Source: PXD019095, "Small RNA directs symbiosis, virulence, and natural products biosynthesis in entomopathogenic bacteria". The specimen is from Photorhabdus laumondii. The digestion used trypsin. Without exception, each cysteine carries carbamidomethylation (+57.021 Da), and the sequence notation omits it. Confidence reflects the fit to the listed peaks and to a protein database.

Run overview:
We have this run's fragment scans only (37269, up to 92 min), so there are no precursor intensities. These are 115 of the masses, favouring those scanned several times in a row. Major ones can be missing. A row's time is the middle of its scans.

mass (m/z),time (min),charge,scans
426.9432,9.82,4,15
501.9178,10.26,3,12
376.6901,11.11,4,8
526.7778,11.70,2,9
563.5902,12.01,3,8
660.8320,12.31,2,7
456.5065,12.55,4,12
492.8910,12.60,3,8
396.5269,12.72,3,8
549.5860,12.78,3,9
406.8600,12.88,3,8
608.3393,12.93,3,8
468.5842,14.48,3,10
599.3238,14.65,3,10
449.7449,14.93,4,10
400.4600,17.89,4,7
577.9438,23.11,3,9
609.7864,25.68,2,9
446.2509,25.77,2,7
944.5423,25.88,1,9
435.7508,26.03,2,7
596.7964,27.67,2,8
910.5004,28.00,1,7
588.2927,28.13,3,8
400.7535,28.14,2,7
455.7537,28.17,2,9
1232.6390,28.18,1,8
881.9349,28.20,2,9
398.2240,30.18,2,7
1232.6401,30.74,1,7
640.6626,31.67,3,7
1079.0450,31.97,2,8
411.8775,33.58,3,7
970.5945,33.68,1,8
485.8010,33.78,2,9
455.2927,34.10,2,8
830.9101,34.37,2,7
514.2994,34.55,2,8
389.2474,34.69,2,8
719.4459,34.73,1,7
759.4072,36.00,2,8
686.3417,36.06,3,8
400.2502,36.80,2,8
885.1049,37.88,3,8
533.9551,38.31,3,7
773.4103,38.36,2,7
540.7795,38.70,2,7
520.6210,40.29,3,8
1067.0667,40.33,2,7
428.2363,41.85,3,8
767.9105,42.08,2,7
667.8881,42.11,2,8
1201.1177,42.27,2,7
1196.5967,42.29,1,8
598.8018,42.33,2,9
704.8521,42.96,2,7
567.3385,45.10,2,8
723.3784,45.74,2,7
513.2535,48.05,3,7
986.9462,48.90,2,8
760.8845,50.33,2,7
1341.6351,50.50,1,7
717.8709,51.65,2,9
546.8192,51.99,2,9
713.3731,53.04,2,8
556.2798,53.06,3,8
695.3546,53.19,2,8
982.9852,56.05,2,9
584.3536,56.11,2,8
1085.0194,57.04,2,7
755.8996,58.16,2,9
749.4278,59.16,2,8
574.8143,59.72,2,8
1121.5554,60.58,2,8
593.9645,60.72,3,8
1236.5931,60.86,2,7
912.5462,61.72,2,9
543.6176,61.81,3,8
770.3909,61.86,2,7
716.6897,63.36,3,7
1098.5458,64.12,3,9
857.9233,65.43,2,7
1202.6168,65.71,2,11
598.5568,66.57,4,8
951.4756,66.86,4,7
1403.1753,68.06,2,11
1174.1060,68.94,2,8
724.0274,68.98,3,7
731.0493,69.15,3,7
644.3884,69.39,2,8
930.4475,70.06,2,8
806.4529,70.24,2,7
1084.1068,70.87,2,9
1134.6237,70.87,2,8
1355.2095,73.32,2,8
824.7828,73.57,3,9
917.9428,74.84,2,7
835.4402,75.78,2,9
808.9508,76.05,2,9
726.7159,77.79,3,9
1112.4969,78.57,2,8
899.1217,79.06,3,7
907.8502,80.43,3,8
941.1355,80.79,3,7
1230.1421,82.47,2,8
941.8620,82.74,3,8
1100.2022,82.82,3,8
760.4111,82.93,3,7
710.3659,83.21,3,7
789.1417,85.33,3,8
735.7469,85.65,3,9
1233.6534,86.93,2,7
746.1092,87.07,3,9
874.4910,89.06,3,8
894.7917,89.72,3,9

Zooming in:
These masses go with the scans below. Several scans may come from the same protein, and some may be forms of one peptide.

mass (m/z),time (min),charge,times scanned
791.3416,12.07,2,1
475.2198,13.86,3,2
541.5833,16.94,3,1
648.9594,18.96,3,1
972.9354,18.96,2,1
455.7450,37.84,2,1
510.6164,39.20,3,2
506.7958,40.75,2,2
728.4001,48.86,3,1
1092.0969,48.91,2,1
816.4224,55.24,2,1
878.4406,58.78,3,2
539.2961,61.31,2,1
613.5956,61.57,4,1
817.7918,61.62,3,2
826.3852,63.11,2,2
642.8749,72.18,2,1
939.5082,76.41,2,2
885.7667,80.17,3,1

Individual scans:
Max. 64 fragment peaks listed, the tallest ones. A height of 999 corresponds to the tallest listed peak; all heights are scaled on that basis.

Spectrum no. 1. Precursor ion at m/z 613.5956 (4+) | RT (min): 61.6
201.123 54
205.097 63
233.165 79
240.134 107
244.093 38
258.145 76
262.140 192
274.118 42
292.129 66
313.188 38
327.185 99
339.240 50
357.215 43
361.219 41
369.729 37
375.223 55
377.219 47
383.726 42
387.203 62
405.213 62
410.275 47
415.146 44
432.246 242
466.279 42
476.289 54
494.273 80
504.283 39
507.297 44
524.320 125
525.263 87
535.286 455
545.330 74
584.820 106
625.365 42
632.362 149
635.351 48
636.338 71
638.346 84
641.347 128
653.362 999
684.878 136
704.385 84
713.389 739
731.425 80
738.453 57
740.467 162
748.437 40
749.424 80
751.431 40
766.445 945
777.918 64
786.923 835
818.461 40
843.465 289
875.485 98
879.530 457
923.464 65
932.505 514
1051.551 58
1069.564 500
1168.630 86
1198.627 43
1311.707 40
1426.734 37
Peptide matches:
1. KPLANELLFGSLVHGGSVSIGLDK (99%)
Peak labels:
ion	m/z
SL internal	201.12
FG internal	205.10
GSL-H2O internal	240.13
NE internal	244.09
GSL internal	258.15
y2	262.14
FGS-H2O internal	274.12
FGS internal	292.13
b6^2	327.19
b3	339.24
y3-H2O	357.22
y3	375.22
b7^2	383.73
LFGS internal	405.21
b4	410.28
y4	432.25
b14^3	507.30
b5	524.32
PLANE internal	525.26
y11^2	535.29
y5	545.33
y12^2	584.82
a6	625.37
y6	632.36
b6-H2O	635.35
PLANEL internal	638.35
b6	653.36
y14^2	684.88
y15-H2O^2	704.39
y15^2	713.39
y7	731.43
a7	738.45
b7-H2O	748.44
b7-NH3	749.42
b14-H2O^2	751.43
b7	766.45
y16-H2O^2	777.92
y16^2	786.92
y8	818.46
y17^2	843.47
y9	875.49
b8	879.53
y10	932.51
y11-H2O	1051.55
y11	1069.56
y12	1168.63

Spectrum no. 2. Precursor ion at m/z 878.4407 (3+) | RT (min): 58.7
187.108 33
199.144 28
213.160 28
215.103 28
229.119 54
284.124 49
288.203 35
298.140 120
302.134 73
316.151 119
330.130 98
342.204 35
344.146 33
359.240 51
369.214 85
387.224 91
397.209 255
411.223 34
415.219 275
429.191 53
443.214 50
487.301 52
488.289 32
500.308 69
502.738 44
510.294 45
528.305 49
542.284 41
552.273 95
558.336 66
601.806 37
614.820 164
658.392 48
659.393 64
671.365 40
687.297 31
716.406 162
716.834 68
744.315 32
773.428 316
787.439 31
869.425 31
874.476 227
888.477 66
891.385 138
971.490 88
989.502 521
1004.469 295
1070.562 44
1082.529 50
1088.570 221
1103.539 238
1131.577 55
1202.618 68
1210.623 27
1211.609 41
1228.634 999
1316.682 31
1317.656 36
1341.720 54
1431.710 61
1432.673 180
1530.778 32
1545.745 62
Peptide matches:
1. KAEGDGEGFIVVDDLVDTGGTAQAIR (99%)
Peak labels:
ion	m/z
VD-CO internal	187.11
VV internal	199.14
IV internal	213.16
VD internal	215.10
y2	288.20
VDD internal	330.13
DDL internal	344.15
y3	359.24
VDDL internal	443.21
y4	487.30
b10^2	502.74
b11^2	552.27
y5	558.34
b12^2	601.81
b7	687.30
y7	716.41
b14^2	716.83
b8	744.32
y8	773.43
y9	874.48
b9	891.39
y10-H2O	971.49
y10	989.50
b10	1004.47
y11-H2O	1070.56
y11	1088.57
b11	1103.54
y13	1316.68
y14	1431.71
b14	1432.67
y15	1530.78
b15	1545.75
Probable co-eluting peptide: LDSVIPGWTEGLQNVK, 2+, precursor 878.47. Ions: b2 229.12, b3 316.15, b4 415.22, y4 488.29, b5 528.31, y6 658.39, y7 787.44, y8 888.48, y10 1131.58, y11 1228.63, y12 1341.72

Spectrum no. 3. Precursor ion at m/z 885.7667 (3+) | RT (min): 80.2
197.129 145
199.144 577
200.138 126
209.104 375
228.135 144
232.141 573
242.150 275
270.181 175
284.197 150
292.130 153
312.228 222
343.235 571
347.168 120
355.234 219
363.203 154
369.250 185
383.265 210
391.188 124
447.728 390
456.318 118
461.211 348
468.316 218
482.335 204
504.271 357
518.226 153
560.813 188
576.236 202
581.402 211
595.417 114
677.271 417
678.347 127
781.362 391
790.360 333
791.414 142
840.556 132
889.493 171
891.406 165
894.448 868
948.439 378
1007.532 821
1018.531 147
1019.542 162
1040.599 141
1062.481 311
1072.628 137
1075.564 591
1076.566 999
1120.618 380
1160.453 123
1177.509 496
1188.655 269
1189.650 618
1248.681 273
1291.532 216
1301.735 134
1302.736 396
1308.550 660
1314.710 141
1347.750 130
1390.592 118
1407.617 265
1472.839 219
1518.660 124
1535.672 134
Peptide matches:
1. AHPDVFNLLLQVMDNGTLTDNN[+0.9840]GR (98%)
Peak labels:
ion	m/z
NL-CO internal	200.14
b2	209.10
NL internal	228.14
y2	232.14
LQ internal	242.15
y3	347.17
LLQ internal	355.23
b7^2	391.19
b8^2	447.73
y4	461.21
LLLQ internal	468.32
b9^2	504.27
b10^2	560.81
y5	576.24
b7	781.36
b8	894.45
y9	948.44
b9	1007.53
y10	1062.48
b10	1120.62
y11	1177.51
b11	1248.68
y12-NH3	1291.53
y12	1308.55
b12	1347.75
y13-NH3	1390.59
y13	1407.62
y14-NH3	1518.66
y14	1535.67

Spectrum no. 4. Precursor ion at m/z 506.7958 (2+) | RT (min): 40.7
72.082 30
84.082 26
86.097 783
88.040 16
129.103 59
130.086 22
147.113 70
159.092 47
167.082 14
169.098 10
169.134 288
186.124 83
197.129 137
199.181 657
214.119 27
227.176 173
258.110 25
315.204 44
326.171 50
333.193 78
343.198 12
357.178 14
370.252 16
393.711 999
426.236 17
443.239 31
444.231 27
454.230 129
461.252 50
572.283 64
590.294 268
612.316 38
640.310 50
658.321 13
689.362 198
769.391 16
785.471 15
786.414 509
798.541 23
Peptide matches:
1. LLPVEQWK (99%)
Peak labels:
ion	m/z
imm V	72.08
imm K-NH3	84.08
imm L/I	86.10
y1-H2O	129.10
y1-NH3	130.09
y1	147.11
imm W	159.09
PV-CO internal	169.13
PV internal	197.13
a2	199.18
b2	227.18
EQ internal	258.11
PVE internal	326.17
y2	333.19
VEQ internal	357.18
y6^2	393.71
y3-H2O	443.24
PVEQ internal	454.23
y3	461.25
y4-H2O	572.28
y4	590.29
PVEQW internal	640.31
y5	689.36
y6-NH3	769.39
y6	786.41

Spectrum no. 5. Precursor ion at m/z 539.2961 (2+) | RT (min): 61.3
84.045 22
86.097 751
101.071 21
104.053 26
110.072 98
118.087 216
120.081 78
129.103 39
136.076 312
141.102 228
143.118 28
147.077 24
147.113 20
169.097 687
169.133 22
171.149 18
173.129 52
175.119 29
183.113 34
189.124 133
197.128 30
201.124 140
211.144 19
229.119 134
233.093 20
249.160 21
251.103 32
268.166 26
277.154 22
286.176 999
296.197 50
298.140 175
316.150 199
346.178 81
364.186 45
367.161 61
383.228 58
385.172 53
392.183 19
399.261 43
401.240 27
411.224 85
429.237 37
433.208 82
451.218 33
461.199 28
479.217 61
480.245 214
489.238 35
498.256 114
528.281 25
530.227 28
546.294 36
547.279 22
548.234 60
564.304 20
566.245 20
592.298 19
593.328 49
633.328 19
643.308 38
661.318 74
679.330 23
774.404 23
Peptide matches:
1. IDSLYSIPAV (99%)
Peak labels:
ion	m/z
imm L/I	86.10
y1	118.09
imm Y	136.08
PA-CO internal	141.10
PA internal	169.10
y2	189.12
a2	201.12
IP internal	211.14
b2	229.12
YS-H2O internal	233.09
LY-CO internal	249.16
YS internal	251.10
y3-H2O	268.17
LY internal	277.15
y3	286.18
b3-H2O	298.14
b3	316.15
SLY-H2O internal	346.18
SLY internal	364.19
y4	399.26
a4	401.24
b4-H2O	411.22
b4	429.24
SLYS internal	451.22
DSLY internal	479.22
a5	564.30
b5	592.30
b6-H2O	661.32
b6	679.33
b7-H2O	774.40

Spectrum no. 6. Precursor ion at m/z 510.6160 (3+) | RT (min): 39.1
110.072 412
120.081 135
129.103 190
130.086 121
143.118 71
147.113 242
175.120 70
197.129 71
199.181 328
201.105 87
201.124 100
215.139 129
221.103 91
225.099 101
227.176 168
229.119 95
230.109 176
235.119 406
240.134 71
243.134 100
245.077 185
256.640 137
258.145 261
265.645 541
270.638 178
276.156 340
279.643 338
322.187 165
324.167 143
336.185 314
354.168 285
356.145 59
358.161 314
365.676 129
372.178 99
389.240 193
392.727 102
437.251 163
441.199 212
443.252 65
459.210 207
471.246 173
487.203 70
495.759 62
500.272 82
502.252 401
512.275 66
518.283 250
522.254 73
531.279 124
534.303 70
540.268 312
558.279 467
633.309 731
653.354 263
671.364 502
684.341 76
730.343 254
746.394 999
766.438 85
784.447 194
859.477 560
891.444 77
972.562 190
Peptide matches:
1. HPHSVLLLDEIEK (99%)
Peak labels:
ion	m/z
imm H	110.07
y1-H2O	129.10
y1-NH3	130.09
y1	147.11
LL-CO internal	199.18
LD-CO internal	201.12
EI-CO internal	215.14
b4-H2O^2	221.10
HS internal	225.10
LL internal	227.18
LD internal	229.12
b4^2	230.11
b2	235.12
EI internal	243.13
DE internal	245.08
y2-H2O	258.15
b5-H2O^2	270.64
y2	276.16
b5^2	279.64
HSV internal	324.17
b6^2	336.19
b3-H2O	354.17
LDE internal	358.16
b3	372.18
y3	389.24
b7^2	392.73
HSVL internal	437.25
b4-H2O	441.20
b4	459.21
LLDE internal	471.25
DEIE internal	487.20
y4-H2O	500.27
y4	518.28
PHSVL internal	534.30
b5-H2O	540.27
b5	558.28
y5	633.31
b6-H2O	653.35
b6	671.36
y6	746.39
b7-H2O	766.44
b7	784.45
y7	859.48
y8	972.56

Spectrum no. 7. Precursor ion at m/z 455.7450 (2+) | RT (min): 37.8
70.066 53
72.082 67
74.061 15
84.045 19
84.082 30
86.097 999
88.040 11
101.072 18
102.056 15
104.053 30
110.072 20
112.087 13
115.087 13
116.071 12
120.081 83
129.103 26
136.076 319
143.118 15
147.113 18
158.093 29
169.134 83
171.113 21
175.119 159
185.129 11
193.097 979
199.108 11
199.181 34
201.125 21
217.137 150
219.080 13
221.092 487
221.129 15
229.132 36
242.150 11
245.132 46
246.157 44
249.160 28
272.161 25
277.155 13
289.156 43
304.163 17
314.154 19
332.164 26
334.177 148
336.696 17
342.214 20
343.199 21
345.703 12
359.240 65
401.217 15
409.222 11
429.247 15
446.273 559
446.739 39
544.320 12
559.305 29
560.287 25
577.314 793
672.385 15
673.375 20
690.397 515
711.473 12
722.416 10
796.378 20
Peptide matches:
1. GYLMSLAR (99%)
Peak labels:
ion	m/z
imm L/I	86.10
imm M	104.05
imm R-NH3	112.09
imm Y	136.08
y1-NH3	158.09
y1	175.12
LA internal	185.13
a2	193.10
SL internal	201.13
LM-CO internal	217.14
MS internal	219.08
b2	221.09
y2-NH3	229.13
LM internal	245.13
y2	246.16
YL-CO internal	249.16
SLA internal	272.16
YL internal	277.16
LMS-H2O internal	314.15
LMS internal	332.16
b3	334.18
y6-H2O^2	336.70
y3-NH3	342.21
y6^2	345.70
y3	359.24
y4-NH3	429.25
y4	446.27
p-H2O^2	446.74
y5-H2O	559.31
y5-NH3	560.29
y5	577.31
y6-H2O	672.39
y6-NH3	673.38
y6	690.40

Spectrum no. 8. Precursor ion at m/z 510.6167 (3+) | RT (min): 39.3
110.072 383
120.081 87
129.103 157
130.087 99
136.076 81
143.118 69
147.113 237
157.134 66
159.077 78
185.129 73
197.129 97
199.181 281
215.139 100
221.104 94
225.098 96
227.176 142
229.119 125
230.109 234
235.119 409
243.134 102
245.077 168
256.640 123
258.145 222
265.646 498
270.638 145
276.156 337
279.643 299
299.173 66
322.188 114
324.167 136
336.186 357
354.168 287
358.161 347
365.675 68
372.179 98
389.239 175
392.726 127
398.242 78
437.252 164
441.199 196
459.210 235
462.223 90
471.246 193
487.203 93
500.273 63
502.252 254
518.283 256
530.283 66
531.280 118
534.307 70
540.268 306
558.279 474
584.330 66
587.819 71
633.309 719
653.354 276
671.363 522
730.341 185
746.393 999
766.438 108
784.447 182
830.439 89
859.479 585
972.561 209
The same precursor as scan 6 and at about the same time. Recurring here: that scan's y1, y2, y3, y4, y5, y6, y7 and y8.
Peptide matches:
1. HPHSVLLLDEIEK (99%)
Peak labels:
ion	m/z
imm H	110.07
y1-H2O	129.10
y1-NH3	130.09
y1	147.11
LL-CO internal	199.18
EI-CO internal	215.14
b4-H2O^2	221.10
HS internal	225.10
LL internal	227.18
LD internal	229.12
b4^2	230.11
b2	235.12
EI internal	243.13
DE internal	245.08
y2-H2O	258.15
b5-H2O^2	270.64
y2	276.16
b5^2	279.64
HSV internal	324.17
b6^2	336.19
b3-H2O	354.17
LDE internal	358.16
b3	372.18
y3	389.24
b7^2	392.73
HSVL internal	437.25
b4-H2O	441.20
b4	459.21
LLDE internal	471.25
DEIE internal	487.20
y4-H2O	500.27
y4	518.28
a5	530.28
PHSVL internal	534.31
b5-H2O	540.27
b5	558.28
y5	633.31
b6-H2O	653.35
b6	671.36
y6	746.39
b7-H2O	766.44
b7	784.45
y7	859.48
y8	972.56

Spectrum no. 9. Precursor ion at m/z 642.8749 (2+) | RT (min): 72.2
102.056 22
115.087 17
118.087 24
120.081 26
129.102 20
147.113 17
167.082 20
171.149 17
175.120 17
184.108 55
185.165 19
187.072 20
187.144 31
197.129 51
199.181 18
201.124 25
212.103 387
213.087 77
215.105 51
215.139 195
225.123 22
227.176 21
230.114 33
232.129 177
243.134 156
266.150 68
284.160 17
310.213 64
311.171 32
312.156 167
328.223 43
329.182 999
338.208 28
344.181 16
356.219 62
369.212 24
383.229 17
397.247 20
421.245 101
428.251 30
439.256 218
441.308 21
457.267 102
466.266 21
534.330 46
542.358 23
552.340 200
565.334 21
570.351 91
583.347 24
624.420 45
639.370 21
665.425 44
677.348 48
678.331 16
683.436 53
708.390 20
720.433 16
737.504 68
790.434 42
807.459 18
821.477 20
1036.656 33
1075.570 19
Peptide matches:
1. EIITILSSVPNV (99%)
Peak labels:
ion	m/z
a1	102.06
y1	118.09
PN-CO internal	184.11
VP internal	197.13
II-CO internal	199.18
LS internal	201.12
PN internal	212.10
y2-NH3	215.11
a2	215.14
b2-H2O	225.12
II internal	227.18
y2	232.13
b2	243.13
SVP-H2O internal	266.15
SVP internal	284.16
y3-H2O	311.17
y3-NH3	312.16
a3	328.22
y3	329.18
b3-H2O	338.21
b3	356.22
y4	428.25
b4-H2O	439.26
IITI internal	441.31
b4	457.27
a5	542.36
b5-H2O	552.34
b5	570.35
b6-H2O	665.43
b6	683.44

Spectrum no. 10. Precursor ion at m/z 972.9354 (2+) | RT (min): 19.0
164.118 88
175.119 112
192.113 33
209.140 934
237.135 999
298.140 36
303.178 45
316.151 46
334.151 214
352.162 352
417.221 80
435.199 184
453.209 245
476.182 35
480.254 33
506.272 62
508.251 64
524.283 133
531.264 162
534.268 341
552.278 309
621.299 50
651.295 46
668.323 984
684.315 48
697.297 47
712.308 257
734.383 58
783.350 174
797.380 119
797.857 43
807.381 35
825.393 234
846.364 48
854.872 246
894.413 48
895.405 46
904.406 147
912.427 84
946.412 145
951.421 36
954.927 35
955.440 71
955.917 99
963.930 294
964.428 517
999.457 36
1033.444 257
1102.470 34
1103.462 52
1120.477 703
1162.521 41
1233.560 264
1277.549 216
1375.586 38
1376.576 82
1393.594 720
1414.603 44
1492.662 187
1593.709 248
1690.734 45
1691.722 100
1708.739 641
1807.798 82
Peptide matches:
1. HVDTVCISSYDHNNQR (99%)
Peak labels:
ion	m/z
y1	175.12
a2	209.14
b2	237.14
VDT-H2O internal	298.14
y2	303.18
VDT internal	316.15
b3-H2O	334.15
b3	352.16
y3	417.22
b4-H2O	435.20
b4	453.21
DTVC internal	476.18
a5	524.28
y4	531.26
b5-H2O	534.27
b5	552.28
y5-NH3	651.30
y5	668.32
a6	684.32
y11^2	697.30
b6	712.31
y6	783.35
b7-H2O	807.38
b7	825.39
y14-NH3^2	846.36
y14^2	854.87
b8-H2O	894.41
y15-H2O^2	895.41
y15^2	904.41
b8	912.43
y7	946.41
p-H2O^2	963.93
p-NH3^2	964.43
b9	999.46
y8	1033.44
y9-H2O	1102.47
y9	1120.48
b10	1162.52
y10	1233.56
b11	1277.55
y11-H2O	1375.59
y11-NH3	1376.58
y11	1393.59
b12	1414.60
y12	1492.66
y13	1593.71
y14-H2O	1690.73
y14-NH3	1691.72
y14	1708.74
y15	1807.80

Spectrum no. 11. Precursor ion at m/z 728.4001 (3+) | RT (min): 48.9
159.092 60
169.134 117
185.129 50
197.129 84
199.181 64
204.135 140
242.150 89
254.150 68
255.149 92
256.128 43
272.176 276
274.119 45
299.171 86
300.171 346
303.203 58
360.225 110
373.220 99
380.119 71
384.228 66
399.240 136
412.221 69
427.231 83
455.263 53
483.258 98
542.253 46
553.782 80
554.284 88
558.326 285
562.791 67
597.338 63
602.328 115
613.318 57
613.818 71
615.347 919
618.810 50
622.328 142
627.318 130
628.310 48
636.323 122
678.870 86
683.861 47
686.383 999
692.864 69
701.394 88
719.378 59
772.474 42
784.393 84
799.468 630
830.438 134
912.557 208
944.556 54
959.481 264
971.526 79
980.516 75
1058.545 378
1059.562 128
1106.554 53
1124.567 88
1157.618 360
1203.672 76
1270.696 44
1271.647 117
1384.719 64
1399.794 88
Peptide matches:
1. AGLGQDNKPVGSFLLAGPTGVGK (99%)
Peak labels:
ion	m/z
PV-CO internal	169.13
LA internal	185.13
PV internal	197.13
y2	204.14
b3	242.15
PVG internal	254.15
GPT internal	256.13
b4	299.17
y3	303.20
y4	360.23
PTGVG internal	412.22
b5	427.23
b6	542.25
b12-H2O^2	553.78
b12-H2O^2 iso1	554.28
y6	558.33
b12^2	562.79
y7-H2O	597.34
y7	615.35
b13-H2O^2	627.32
b13^2	636.32
b14-H2O^2	683.86
y8	686.38
b14^2	692.86
b8	784.39
y9	799.47
y10	912.56
y20^2	971.53
b10	980.52
b12-H2O	1106.55
b12	1124.57
y13	1203.67
b13	1271.65
b14	1384.72
y15	1399.79
Probable co-eluting peptide: WLVVEEVTQPTR, 2+, precursor 728.89. Ions: b2 300.17, y3 373.22, b3 399.24, y5 602.33, y6 701.39, y7 830.44, y8 959.48, y9 1058.55, y10 1157.62, y11 1270.70

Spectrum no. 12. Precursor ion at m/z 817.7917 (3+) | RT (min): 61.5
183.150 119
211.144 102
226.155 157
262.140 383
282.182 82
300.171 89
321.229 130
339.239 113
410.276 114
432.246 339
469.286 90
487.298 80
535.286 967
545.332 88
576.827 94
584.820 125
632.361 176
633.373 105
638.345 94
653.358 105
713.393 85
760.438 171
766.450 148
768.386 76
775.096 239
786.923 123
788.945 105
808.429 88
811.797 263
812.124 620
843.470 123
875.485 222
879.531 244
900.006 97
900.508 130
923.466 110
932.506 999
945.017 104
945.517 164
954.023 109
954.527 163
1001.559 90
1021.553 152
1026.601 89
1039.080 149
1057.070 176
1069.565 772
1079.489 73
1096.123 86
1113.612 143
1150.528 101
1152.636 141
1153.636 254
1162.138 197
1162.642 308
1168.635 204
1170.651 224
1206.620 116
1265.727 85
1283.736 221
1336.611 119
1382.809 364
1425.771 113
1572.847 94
Same neutral mass as scan 1, in a different charge state and at about the same time. Shared peaks include scan 1's y10, y11, y11^2, y12, y12^2, y15^2, y16^2 and y17^2.
Peptide matches:
1. KPLANELLFGSLVHGGSVSIGLDK (99%)
Peak labels:
ion	m/z
PL-CO internal	183.15
PL internal	211.14
b2	226.16
y2	262.14
PLA internal	282.18
b3-H2O	321.23
b3	339.24
b4	410.28
y4	432.25
y11^2	535.29
y5	545.33
b11-H2O^2	576.83
y12^2	584.82
y6	632.36
b12-H2O^2	633.37
PLANEL internal	638.35
b6	653.36
y15^2	713.39
b14^2	760.44
b7	766.45
y23^3	775.10
y16^2	786.92
b15^2	788.95
p-H2O^3	811.80
p-NH3^3	812.12
y17^2	843.47
y9	875.49
b8	879.53
y18^2	900.01
y18^2 iso1	900.51
y10	932.51
b19-H2O^2	945.02
b19-NH3^2	945.52
b19^2	954.02
b19^2 iso1	954.53
b20-H2O^2	1001.56
y20^2	1021.55
b9	1026.60
b21^2	1039.08
y21^2	1057.07
y11	1069.57
y22^2	1113.61
b11-H2O	1152.64
b11-NH3	1153.64
y23^2	1162.14
y23^2 iso1	1162.64
y12	1168.64
b11	1170.65
b12-H2O	1265.73
b12	1283.74
b13	1382.81
y15	1425.77
y16	1572.85

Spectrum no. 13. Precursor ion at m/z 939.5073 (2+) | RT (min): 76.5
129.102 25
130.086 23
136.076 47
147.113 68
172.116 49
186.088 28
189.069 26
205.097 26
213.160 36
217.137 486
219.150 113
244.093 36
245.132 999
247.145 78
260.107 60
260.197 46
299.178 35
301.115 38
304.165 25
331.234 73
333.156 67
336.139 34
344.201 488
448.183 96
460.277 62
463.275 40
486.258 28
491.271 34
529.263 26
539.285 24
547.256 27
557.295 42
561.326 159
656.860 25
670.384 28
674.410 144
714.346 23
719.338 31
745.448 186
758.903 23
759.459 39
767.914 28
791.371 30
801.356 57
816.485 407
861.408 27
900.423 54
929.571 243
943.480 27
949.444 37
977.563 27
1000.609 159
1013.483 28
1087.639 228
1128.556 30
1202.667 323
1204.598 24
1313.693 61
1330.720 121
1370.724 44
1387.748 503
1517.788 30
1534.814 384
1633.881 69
Peptide matches:
1. MLVFGQDSAIAALTEAIK (99%)
Peak labels:
ion	m/z
y1-H2O	129.10
y1-NH3	130.09
y1	147.11
GQ internal	186.09
FG internal	205.10
LV internal	213.16
a2	217.14
VF-CO internal	219.15
QD internal	244.09
b2	245.13
VF internal	247.15
y2	260.20
GQD internal	301.12
VFG internal	304.17
y3	331.23
FGQ internal	333.16
b3	344.20
FGQD internal	448.18
y4	460.28
a4	463.28
b4	491.27
y5	561.33
y13-H2O^2	656.86
y6	674.41
y7	745.45
y15-H2O^2	758.90
y15^2	767.91
b7	791.37
y8	816.49
y9	929.57
b9	949.44
y10	1000.61
y11	1087.64
y12	1202.67
b12	1204.60
y13-NH3	1313.69
y13	1330.72
y14-NH3	1370.72
y14	1387.75
y15-NH3	1517.79
y15	1534.81
y16	1633.88

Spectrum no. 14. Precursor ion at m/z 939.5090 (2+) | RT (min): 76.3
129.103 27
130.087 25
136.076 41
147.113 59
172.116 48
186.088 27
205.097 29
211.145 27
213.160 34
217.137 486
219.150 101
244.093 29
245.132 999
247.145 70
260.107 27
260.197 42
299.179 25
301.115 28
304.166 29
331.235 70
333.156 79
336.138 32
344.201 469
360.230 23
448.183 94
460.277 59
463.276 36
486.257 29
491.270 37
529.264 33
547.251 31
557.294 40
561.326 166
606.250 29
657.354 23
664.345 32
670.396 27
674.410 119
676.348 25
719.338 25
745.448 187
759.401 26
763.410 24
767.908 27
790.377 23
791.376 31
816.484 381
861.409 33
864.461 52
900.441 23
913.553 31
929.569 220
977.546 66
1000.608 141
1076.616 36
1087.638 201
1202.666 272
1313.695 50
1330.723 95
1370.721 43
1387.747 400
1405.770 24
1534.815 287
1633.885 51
Same precursor as scan 13 and at about the same time. Recurring here: scan 13's y10, y11, y12, y13, y14, y15, y15^2 and y16.
Peptide matches:
1. MLVFGQDSAIAALTEAIK (99%)
Peak labels:
ion	m/z
y1-H2O	129.10
y1-NH3	130.09
y1	147.11
GQ internal	186.09
FG internal	205.10
LV internal	213.16
a2	217.14
VF-CO internal	219.15
QD internal	244.09
b2	245.13
VF internal	247.15
y2	260.20
GQD internal	301.12
VFG internal	304.17
y3	331.24
FGQ internal	333.16
b3	344.20
LVF internal	360.23
FGQD internal	448.18
y4	460.28
a4	463.28
b4	491.27
y5	561.33
y13-NH3^2	657.35
y6	674.41
b6	676.35
y7	745.45
y15-NH3^2	759.40
y15^2	767.91
b7	791.38
y8	816.48
y9	929.57
y10	1000.61
y11	1087.64
y12	1202.67
y13-NH3	1313.70
y13	1330.72
y14-NH3	1370.72
y14	1387.75
y15	1534.82
y16	1633.89

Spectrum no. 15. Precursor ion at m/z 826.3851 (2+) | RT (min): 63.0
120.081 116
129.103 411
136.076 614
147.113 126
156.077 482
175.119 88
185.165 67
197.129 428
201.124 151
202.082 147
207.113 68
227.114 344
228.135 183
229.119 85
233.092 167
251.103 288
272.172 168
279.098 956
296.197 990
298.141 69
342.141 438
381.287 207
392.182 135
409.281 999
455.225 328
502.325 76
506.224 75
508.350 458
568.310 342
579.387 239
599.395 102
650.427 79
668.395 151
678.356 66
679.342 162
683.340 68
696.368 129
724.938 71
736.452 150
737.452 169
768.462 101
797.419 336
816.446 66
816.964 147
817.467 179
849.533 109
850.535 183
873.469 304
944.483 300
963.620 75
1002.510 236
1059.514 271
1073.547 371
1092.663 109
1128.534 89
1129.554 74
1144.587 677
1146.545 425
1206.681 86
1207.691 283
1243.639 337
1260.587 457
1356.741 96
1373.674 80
Peptide matches: none found

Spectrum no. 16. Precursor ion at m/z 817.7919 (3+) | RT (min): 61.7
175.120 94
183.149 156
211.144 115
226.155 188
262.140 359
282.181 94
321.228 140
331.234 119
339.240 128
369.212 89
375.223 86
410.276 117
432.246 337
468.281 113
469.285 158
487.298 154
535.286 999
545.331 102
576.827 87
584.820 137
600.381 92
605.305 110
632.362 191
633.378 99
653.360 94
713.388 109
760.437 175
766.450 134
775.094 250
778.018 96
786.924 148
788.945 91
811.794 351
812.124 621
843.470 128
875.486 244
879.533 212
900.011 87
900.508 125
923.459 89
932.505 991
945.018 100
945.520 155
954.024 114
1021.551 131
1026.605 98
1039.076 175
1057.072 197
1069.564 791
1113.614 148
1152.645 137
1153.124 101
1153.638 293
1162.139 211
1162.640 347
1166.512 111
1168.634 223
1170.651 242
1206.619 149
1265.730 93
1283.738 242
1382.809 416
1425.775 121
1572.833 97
Same neutral mass as scan 1, at another charge and at about the same time. Shared peaks include that scan's y10, y11, y11^2, y12, y12^2, y15^2, y16^2 and y17^2.
Peptide matches:
1. KPLANELLFGSLVHGGSVSIGLDK (99%)
Peak labels:
ion	m/z
PL-CO internal	183.15
PL internal	211.14
b2	226.16
y2	262.14
PLA internal	282.18
b3-H2O	321.23
b3	339.24
y3	375.22
b4	410.28
y4	432.25
y11^2	535.29
y5	545.33
b11-H2O^2	576.83
y12^2	584.82
y6	632.36
b6	653.36
y15^2	713.39
b14^2	760.44
b7	766.45
y23^3	775.09
y16^2	786.92
b15^2	788.95
p-H2O^3	811.79
p-NH3^3	812.12
y17^2	843.47
y9	875.49
b8	879.53
y18^2	900.01
y18^2 iso1	900.51
y10	932.51
b19-H2O^2	945.02
b19-NH3^2	945.52
b19^2	954.02
y20^2	1021.55
b9	1026.61
b21^2	1039.08
y21^2	1057.07
y11	1069.56
y22^2	1113.61
b11-H2O	1152.65
b23^2	1153.12
b11-NH3	1153.64
y23^2	1162.14
y23^2 iso1	1162.64
y12	1168.63
b11	1170.65
b12-H2O	1265.73
b12	1283.74
b13	1382.81
y15	1425.78
y16	1572.83

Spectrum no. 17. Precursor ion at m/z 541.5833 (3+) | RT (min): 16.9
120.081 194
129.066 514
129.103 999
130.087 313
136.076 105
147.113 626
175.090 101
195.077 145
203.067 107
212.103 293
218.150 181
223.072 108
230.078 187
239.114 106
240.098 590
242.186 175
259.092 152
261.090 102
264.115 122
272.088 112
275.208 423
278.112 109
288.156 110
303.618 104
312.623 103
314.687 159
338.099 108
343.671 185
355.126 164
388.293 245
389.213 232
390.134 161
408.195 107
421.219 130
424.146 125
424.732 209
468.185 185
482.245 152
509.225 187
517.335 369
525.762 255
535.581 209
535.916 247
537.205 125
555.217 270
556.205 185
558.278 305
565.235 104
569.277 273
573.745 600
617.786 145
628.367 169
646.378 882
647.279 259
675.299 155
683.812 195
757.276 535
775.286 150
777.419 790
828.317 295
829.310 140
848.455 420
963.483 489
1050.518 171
Peptide matches:
1. QQDNSSDAMEEIKK (99%)
Peak labels:
ion	m/z
y1-H2O	129.10
y1-NH3	130.09
y1	147.11
SD internal	203.07
DN internal	230.08
b2-H2O	239.11
b2-NH3	240.10
IK internal	242.19
EE internal	259.09
ME internal	261.09
y2	275.21
y5-H2O^2	314.69
b3-NH3	355.13
y3	388.29
y6^2	389.21
MEE internal	390.13
y7^2	424.73
b4-H2O	468.19
y8^2	482.25
y4	517.34
y9^2	525.76
p-H2O^3	535.58
p-H2O^3 iso1	535.92
b5-H2O	555.22
b5-NH3	556.21
y10^2	569.28
y11-NH3^2	617.79
y5-H2O	628.37
y5	646.38
y12-NH3^2	675.30
y12^2	683.81
b7-H2O	757.28
b7	775.29
y6	777.42
b8-H2O	828.32
b8-H2O iso1	829.31
y7	848.46
y8	963.48
y9	1050.52

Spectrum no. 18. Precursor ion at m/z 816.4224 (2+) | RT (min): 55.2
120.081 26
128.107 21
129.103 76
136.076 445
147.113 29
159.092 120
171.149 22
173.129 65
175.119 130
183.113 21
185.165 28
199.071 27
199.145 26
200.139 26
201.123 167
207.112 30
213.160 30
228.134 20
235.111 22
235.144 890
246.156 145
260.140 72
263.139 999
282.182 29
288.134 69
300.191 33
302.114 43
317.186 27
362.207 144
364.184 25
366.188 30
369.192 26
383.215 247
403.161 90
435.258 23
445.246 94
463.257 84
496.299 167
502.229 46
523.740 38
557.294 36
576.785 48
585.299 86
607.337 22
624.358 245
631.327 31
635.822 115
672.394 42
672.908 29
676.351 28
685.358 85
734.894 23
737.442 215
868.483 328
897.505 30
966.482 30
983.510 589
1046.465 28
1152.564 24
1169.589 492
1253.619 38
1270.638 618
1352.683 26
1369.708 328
Peptide matches:
1. YVVTWDMLQIHAR (99%)
Peak labels:
ion	m/z
imm Y	136.08
imm W	159.09
VV-CO internal	171.15
VT-CO internal	173.13
y1	175.12
VT-H2O internal	183.11
VV internal	199.15
VT internal	201.12
a2	235.14
y2	246.16
TW-CO internal	260.14
b2	263.14
VVT-H2O internal	282.18
TW internal	288.13
VVT internal	300.19
WD internal	302.11
b3	362.21
y3-NH3	366.19
y3	383.22
TWD internal	403.16
a4	435.26
b4-H2O	445.25
b4	463.26
y4	496.30
VTWD internal	502.23
y9-NH3^2	576.79
y9^2	585.30
y5-NH3	607.34
y5	624.36
b5-H2O	631.33
y10^2	635.82
y11-H2O^2	676.35
y11^2	685.36
y12^2	734.89
y6	737.44
y7	868.48
y8-NH3	966.48
y8	983.51
y9-NH3	1152.56
y9	1169.59
y10-NH3	1253.62
y10	1270.64
y11-NH3	1352.68
y11	1369.71

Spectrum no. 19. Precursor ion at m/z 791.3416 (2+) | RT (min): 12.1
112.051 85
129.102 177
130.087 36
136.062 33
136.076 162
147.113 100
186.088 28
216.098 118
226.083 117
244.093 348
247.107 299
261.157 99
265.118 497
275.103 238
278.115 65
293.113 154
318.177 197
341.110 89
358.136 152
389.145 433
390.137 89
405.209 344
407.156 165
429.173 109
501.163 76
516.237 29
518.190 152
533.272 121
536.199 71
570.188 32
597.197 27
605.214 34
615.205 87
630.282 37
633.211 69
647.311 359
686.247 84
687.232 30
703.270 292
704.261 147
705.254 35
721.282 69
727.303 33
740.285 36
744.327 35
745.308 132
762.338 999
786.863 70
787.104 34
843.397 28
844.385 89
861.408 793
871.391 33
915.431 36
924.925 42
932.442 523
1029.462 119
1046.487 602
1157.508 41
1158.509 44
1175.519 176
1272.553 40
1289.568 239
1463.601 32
Peptide matches:
1. EYNENAVDNQSGNK (99%)
Peak labels:
ion	m/z
y1-H2O	129.10
y1-NH3	130.09
imm Y	136.08
y1	147.11
NA internal	186.09
QS internal	216.10
NE-H2O internal	226.08
NE internal	244.09
y2	261.16
a2	265.12
b2-H2O	275.10
YN internal	278.12
b2	293.11
y3	318.18
NEN internal	358.14
b3-H2O	389.15
y4	405.21
b3	407.16
NENA internal	429.17
y5-NH3	516.24
b4-H2O	518.19
y5	533.27
b4	536.20
y6-NH3	630.28
b5-NH3	633.21
y6	647.31
b6-H2O	703.27
b6	721.28
y7-H2O	744.33
y7-NH3	745.31
y7	762.34
y8-H2O	843.40
y8-NH3	844.39
y8	861.41
y9	932.44
y10-NH3	1029.46
y10	1046.49
y11-H2O	1157.51
y11-NH3	1158.51
y11	1175.52
y12-NH3	1272.55
y12	1289.57

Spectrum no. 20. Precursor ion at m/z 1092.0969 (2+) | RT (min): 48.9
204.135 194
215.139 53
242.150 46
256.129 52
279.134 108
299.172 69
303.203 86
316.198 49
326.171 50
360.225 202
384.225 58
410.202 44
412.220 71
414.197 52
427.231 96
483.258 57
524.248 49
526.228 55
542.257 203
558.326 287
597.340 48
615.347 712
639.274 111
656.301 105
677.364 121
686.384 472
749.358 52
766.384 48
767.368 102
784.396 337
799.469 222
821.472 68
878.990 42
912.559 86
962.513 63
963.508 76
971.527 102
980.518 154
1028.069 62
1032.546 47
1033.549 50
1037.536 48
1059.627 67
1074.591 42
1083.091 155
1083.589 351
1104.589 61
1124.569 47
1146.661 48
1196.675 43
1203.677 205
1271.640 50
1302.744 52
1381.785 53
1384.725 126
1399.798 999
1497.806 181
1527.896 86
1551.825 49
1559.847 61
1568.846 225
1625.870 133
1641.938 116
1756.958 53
Same neutral mass as scan 11, in a different charge state and at about the same time. The peaks in common include that scan's y6, y7, y8, y9, y10, y13, y15 and y20^2.
Peptide matches:
1. AGLGQDNKPVGSFLLAGPTGVGK (99%)
Peak labels:
ion	m/z
y2	204.14
b3	242.15
GPT internal	256.13
b4	299.17
y3	303.20
y4	360.23
b5-NH3	410.20
PTGVG internal	412.22
LGQD internal	414.20
b5	427.23
b6-H2O	524.25
b6	542.26
y6	558.33
y7-H2O	597.34
y7	615.35
b7-NH3	639.27
b7	656.30
y8	686.38
b8-H2O	766.38
b8-NH3	767.37
b8	784.40
y9	799.47
y17^2	821.47
y18^2	878.99
y10	912.56
b10-H2O	962.51
b10-H2O iso1	963.51
y20^2	971.53
b10	980.52
y21^2	1028.07
b11	1037.54
y11	1059.63
p-H2O^2	1083.09
p-NH3^2	1083.59
b12	1124.57
y12	1146.66
y13	1203.68
b13	1271.64
y14	1302.74
y15-H2O	1381.79
b14	1384.73
y15	1399.80
b15	1497.81
y16	1527.90
b16-NH3	1551.83
b16	1568.85
b17	1625.87
y17	1641.94
y18	1756.96

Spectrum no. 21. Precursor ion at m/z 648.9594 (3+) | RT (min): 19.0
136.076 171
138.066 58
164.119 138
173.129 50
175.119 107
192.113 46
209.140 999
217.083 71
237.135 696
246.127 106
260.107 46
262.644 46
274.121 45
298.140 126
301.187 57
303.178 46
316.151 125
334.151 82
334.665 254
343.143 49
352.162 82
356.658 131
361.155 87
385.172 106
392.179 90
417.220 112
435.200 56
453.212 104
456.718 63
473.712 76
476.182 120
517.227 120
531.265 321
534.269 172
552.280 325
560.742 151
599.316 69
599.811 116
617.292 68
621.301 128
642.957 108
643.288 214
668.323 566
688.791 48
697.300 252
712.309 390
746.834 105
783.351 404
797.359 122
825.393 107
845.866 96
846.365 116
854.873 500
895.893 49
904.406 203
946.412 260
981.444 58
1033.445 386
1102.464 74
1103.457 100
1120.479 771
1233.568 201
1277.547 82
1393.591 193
Same neutral mass as scan 10, in a different charge state and at about the same time. Shared peaks include scan 10's y7, y8, y9, y10, y11, y11^2, y14^2 and y15^2.
Peptide matches:
1. HVDTVCISSYDHNNQR (99%)
Peak labels:
ion	m/z
imm Y	136.08
y1	175.12
a2	209.14
DT internal	217.08
b2	237.14
CI-CO internal	246.13
VC internal	260.11
CI internal	274.12
VDT-H2O internal	298.14
y2	303.18
VDT internal	316.15
b3-H2O	334.15
y5^2	334.67
TVC-H2O internal	343.14
b3	352.16
b6^2	356.66
TVC internal	361.16
y6^2	392.18
y3	417.22
b4-H2O	435.20
b4	453.21
b8^2	456.72
y7^2	473.71
DTVC internal	476.18
y8^2	517.23
y4	531.27
b5-H2O	534.27
b5	552.28
y9^2	560.74
p-H2O^3	642.96
p-NH3^3	643.29
y5	668.32
y11-NH3^2	688.79
y11^2	697.30
b6	712.31
y12^2	746.83
y6	783.35
y13^2	797.36
b7	825.39
y14-H2O^2	845.87
y14-NH3^2	846.37
y14^2	854.87
y15-NH3^2	895.89
y15^2	904.41
y7	946.41
b9-H2O	981.44
y8	1033.45
y9-H2O	1102.46
y9-NH3	1103.46
y9	1120.48
y10	1233.57
b11	1277.55
y11	1393.59

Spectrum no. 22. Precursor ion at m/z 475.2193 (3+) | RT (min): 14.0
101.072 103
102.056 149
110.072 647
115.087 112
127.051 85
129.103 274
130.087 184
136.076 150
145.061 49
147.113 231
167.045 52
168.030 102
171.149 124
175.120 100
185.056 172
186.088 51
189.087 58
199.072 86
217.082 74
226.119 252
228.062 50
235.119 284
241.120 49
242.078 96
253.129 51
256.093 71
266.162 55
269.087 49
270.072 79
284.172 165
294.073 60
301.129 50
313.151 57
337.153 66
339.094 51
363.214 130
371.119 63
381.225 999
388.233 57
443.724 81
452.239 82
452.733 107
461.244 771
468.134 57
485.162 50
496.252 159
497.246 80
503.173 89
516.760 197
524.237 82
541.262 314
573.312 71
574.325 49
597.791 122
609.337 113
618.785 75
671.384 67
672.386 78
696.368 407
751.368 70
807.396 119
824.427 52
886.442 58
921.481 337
Peptide matches: no confident match

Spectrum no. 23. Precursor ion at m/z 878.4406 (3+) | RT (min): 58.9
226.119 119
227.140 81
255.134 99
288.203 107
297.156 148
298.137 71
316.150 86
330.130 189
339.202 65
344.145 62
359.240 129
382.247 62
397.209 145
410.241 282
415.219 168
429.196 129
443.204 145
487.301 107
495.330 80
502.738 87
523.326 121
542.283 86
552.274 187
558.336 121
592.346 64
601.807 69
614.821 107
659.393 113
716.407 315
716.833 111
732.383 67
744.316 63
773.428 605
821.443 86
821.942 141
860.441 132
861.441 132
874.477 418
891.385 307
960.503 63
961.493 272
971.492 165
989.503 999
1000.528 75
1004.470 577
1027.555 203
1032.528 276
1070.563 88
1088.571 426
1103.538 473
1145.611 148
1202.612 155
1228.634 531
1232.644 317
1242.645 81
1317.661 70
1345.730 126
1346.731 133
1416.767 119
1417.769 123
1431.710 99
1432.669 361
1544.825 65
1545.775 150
The same precursor as scan 2 and at about the same time. The peaks in common include that scan's y4, y5, y7, y8, y9, y10, y11 and y14.
Peptide matches:
1. KAEGDGEGFIVVDDLVDTGGTAQAIR (99%)
Peak labels:
ion	m/z
y2	288.20
VDT-H2O internal	298.14
VDT internal	316.15
VDD internal	330.13
DDL internal	344.15
y3	359.24
VVDD internal	429.20
y4	487.30
b10^2	502.74
b11^2	552.27
y5	558.34
b12^2	601.81
y7	716.41
b14^2	716.83
b8	744.32
y8	773.43
y9	874.48
b9	891.39
y10-H2O	971.49
y10	989.50
b10	1004.47
y11-H2O	1070.56
y11	1088.57
b11	1103.54
b12	1202.61
y14	1431.71
b14	1432.67

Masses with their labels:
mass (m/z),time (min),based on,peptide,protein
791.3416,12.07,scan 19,EYNENAVDNQSGNK,Photorhabdus luminescens subsp. laumondii TTO1 complete genome segment 7/17 (Q7N5V5)
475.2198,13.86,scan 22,unknown,-
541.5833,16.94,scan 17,QQDNSSDAMEEIKK,clpA
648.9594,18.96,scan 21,HVDTVCISSYDHNNQR,gpt
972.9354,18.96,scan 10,HVDTVCISSYDHNNQR,gpt
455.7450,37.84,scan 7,GYLMSLAR,Uncharacterized protein (A0A6L9JPW6)
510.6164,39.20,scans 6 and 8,HPHSVLLLDEIEK,clpA
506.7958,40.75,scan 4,LLPVEQWK,gpt
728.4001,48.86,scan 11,AGLGQDNKPVGSFLLAGPTGVGK,clpA
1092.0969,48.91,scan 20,AGLGQDNKPVGSFLLAGPTGVGK,clpA
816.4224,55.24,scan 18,YVVTWDMLQIHAR,gpt
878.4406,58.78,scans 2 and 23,KAEGDGEGFIVVDDLVDTGGTAQAIR,gpt
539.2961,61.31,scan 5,IDSLYSIPAV,Uncharacterized protein (A0A6L9JPW6)
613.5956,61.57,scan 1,KPLANELLFGSLVHGGSVSIGLDK,clpA
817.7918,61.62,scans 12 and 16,KPLANELLFGSLVHGGSVSIGLDK,clpA
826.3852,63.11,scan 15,unknown,-
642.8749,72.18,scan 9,EIITILSSVPNV,Photorhabdus luminescens subsp. laumondii TTO1 complete genome segment 7/17 (Q7N5V5)
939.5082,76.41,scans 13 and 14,MLVFGQDSAIAALTEAIK,clpA
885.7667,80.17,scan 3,AHPDVFNLLLQVMDNGTLTDNN[+0.9840]GR,clpA

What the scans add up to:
- Scans 1, 3, 6, 8, 11, 12, 13, 14, 16, 17 and 20: 6 peptides of ATP-dependent Clp protease ATP-binding subunit ClpA (clpA, A0A6L9JI04). These scans cover residues 457-474, 478-500, 555-591, 620-633 and 713-736 of its 758 residues.
- Scans 2, 4, 10, 18, 21 and 23: 4 peptides of Xanthine-guanine phosphoribosyltransferase (gpt, Q7N7B4). These scans cover residues 5-17, 23-30, 54-69 and 76-101 of its 153 residues.
- Scans 5 and 7: 2 peptides of Uncharacterized protein (GPY51_07830, A0A6L9JPW6). These scans cover residues 46-53 and 83-92 of its 92 residues.
- Scans 9 and 19: 2 peptides of Photorhabdus luminescens subsp. laumondii TTO1 complete genome segment 7/17 (plu1827, Q7N5V5). These scans cover residues 44-57 and 613-624 of its 624 residues.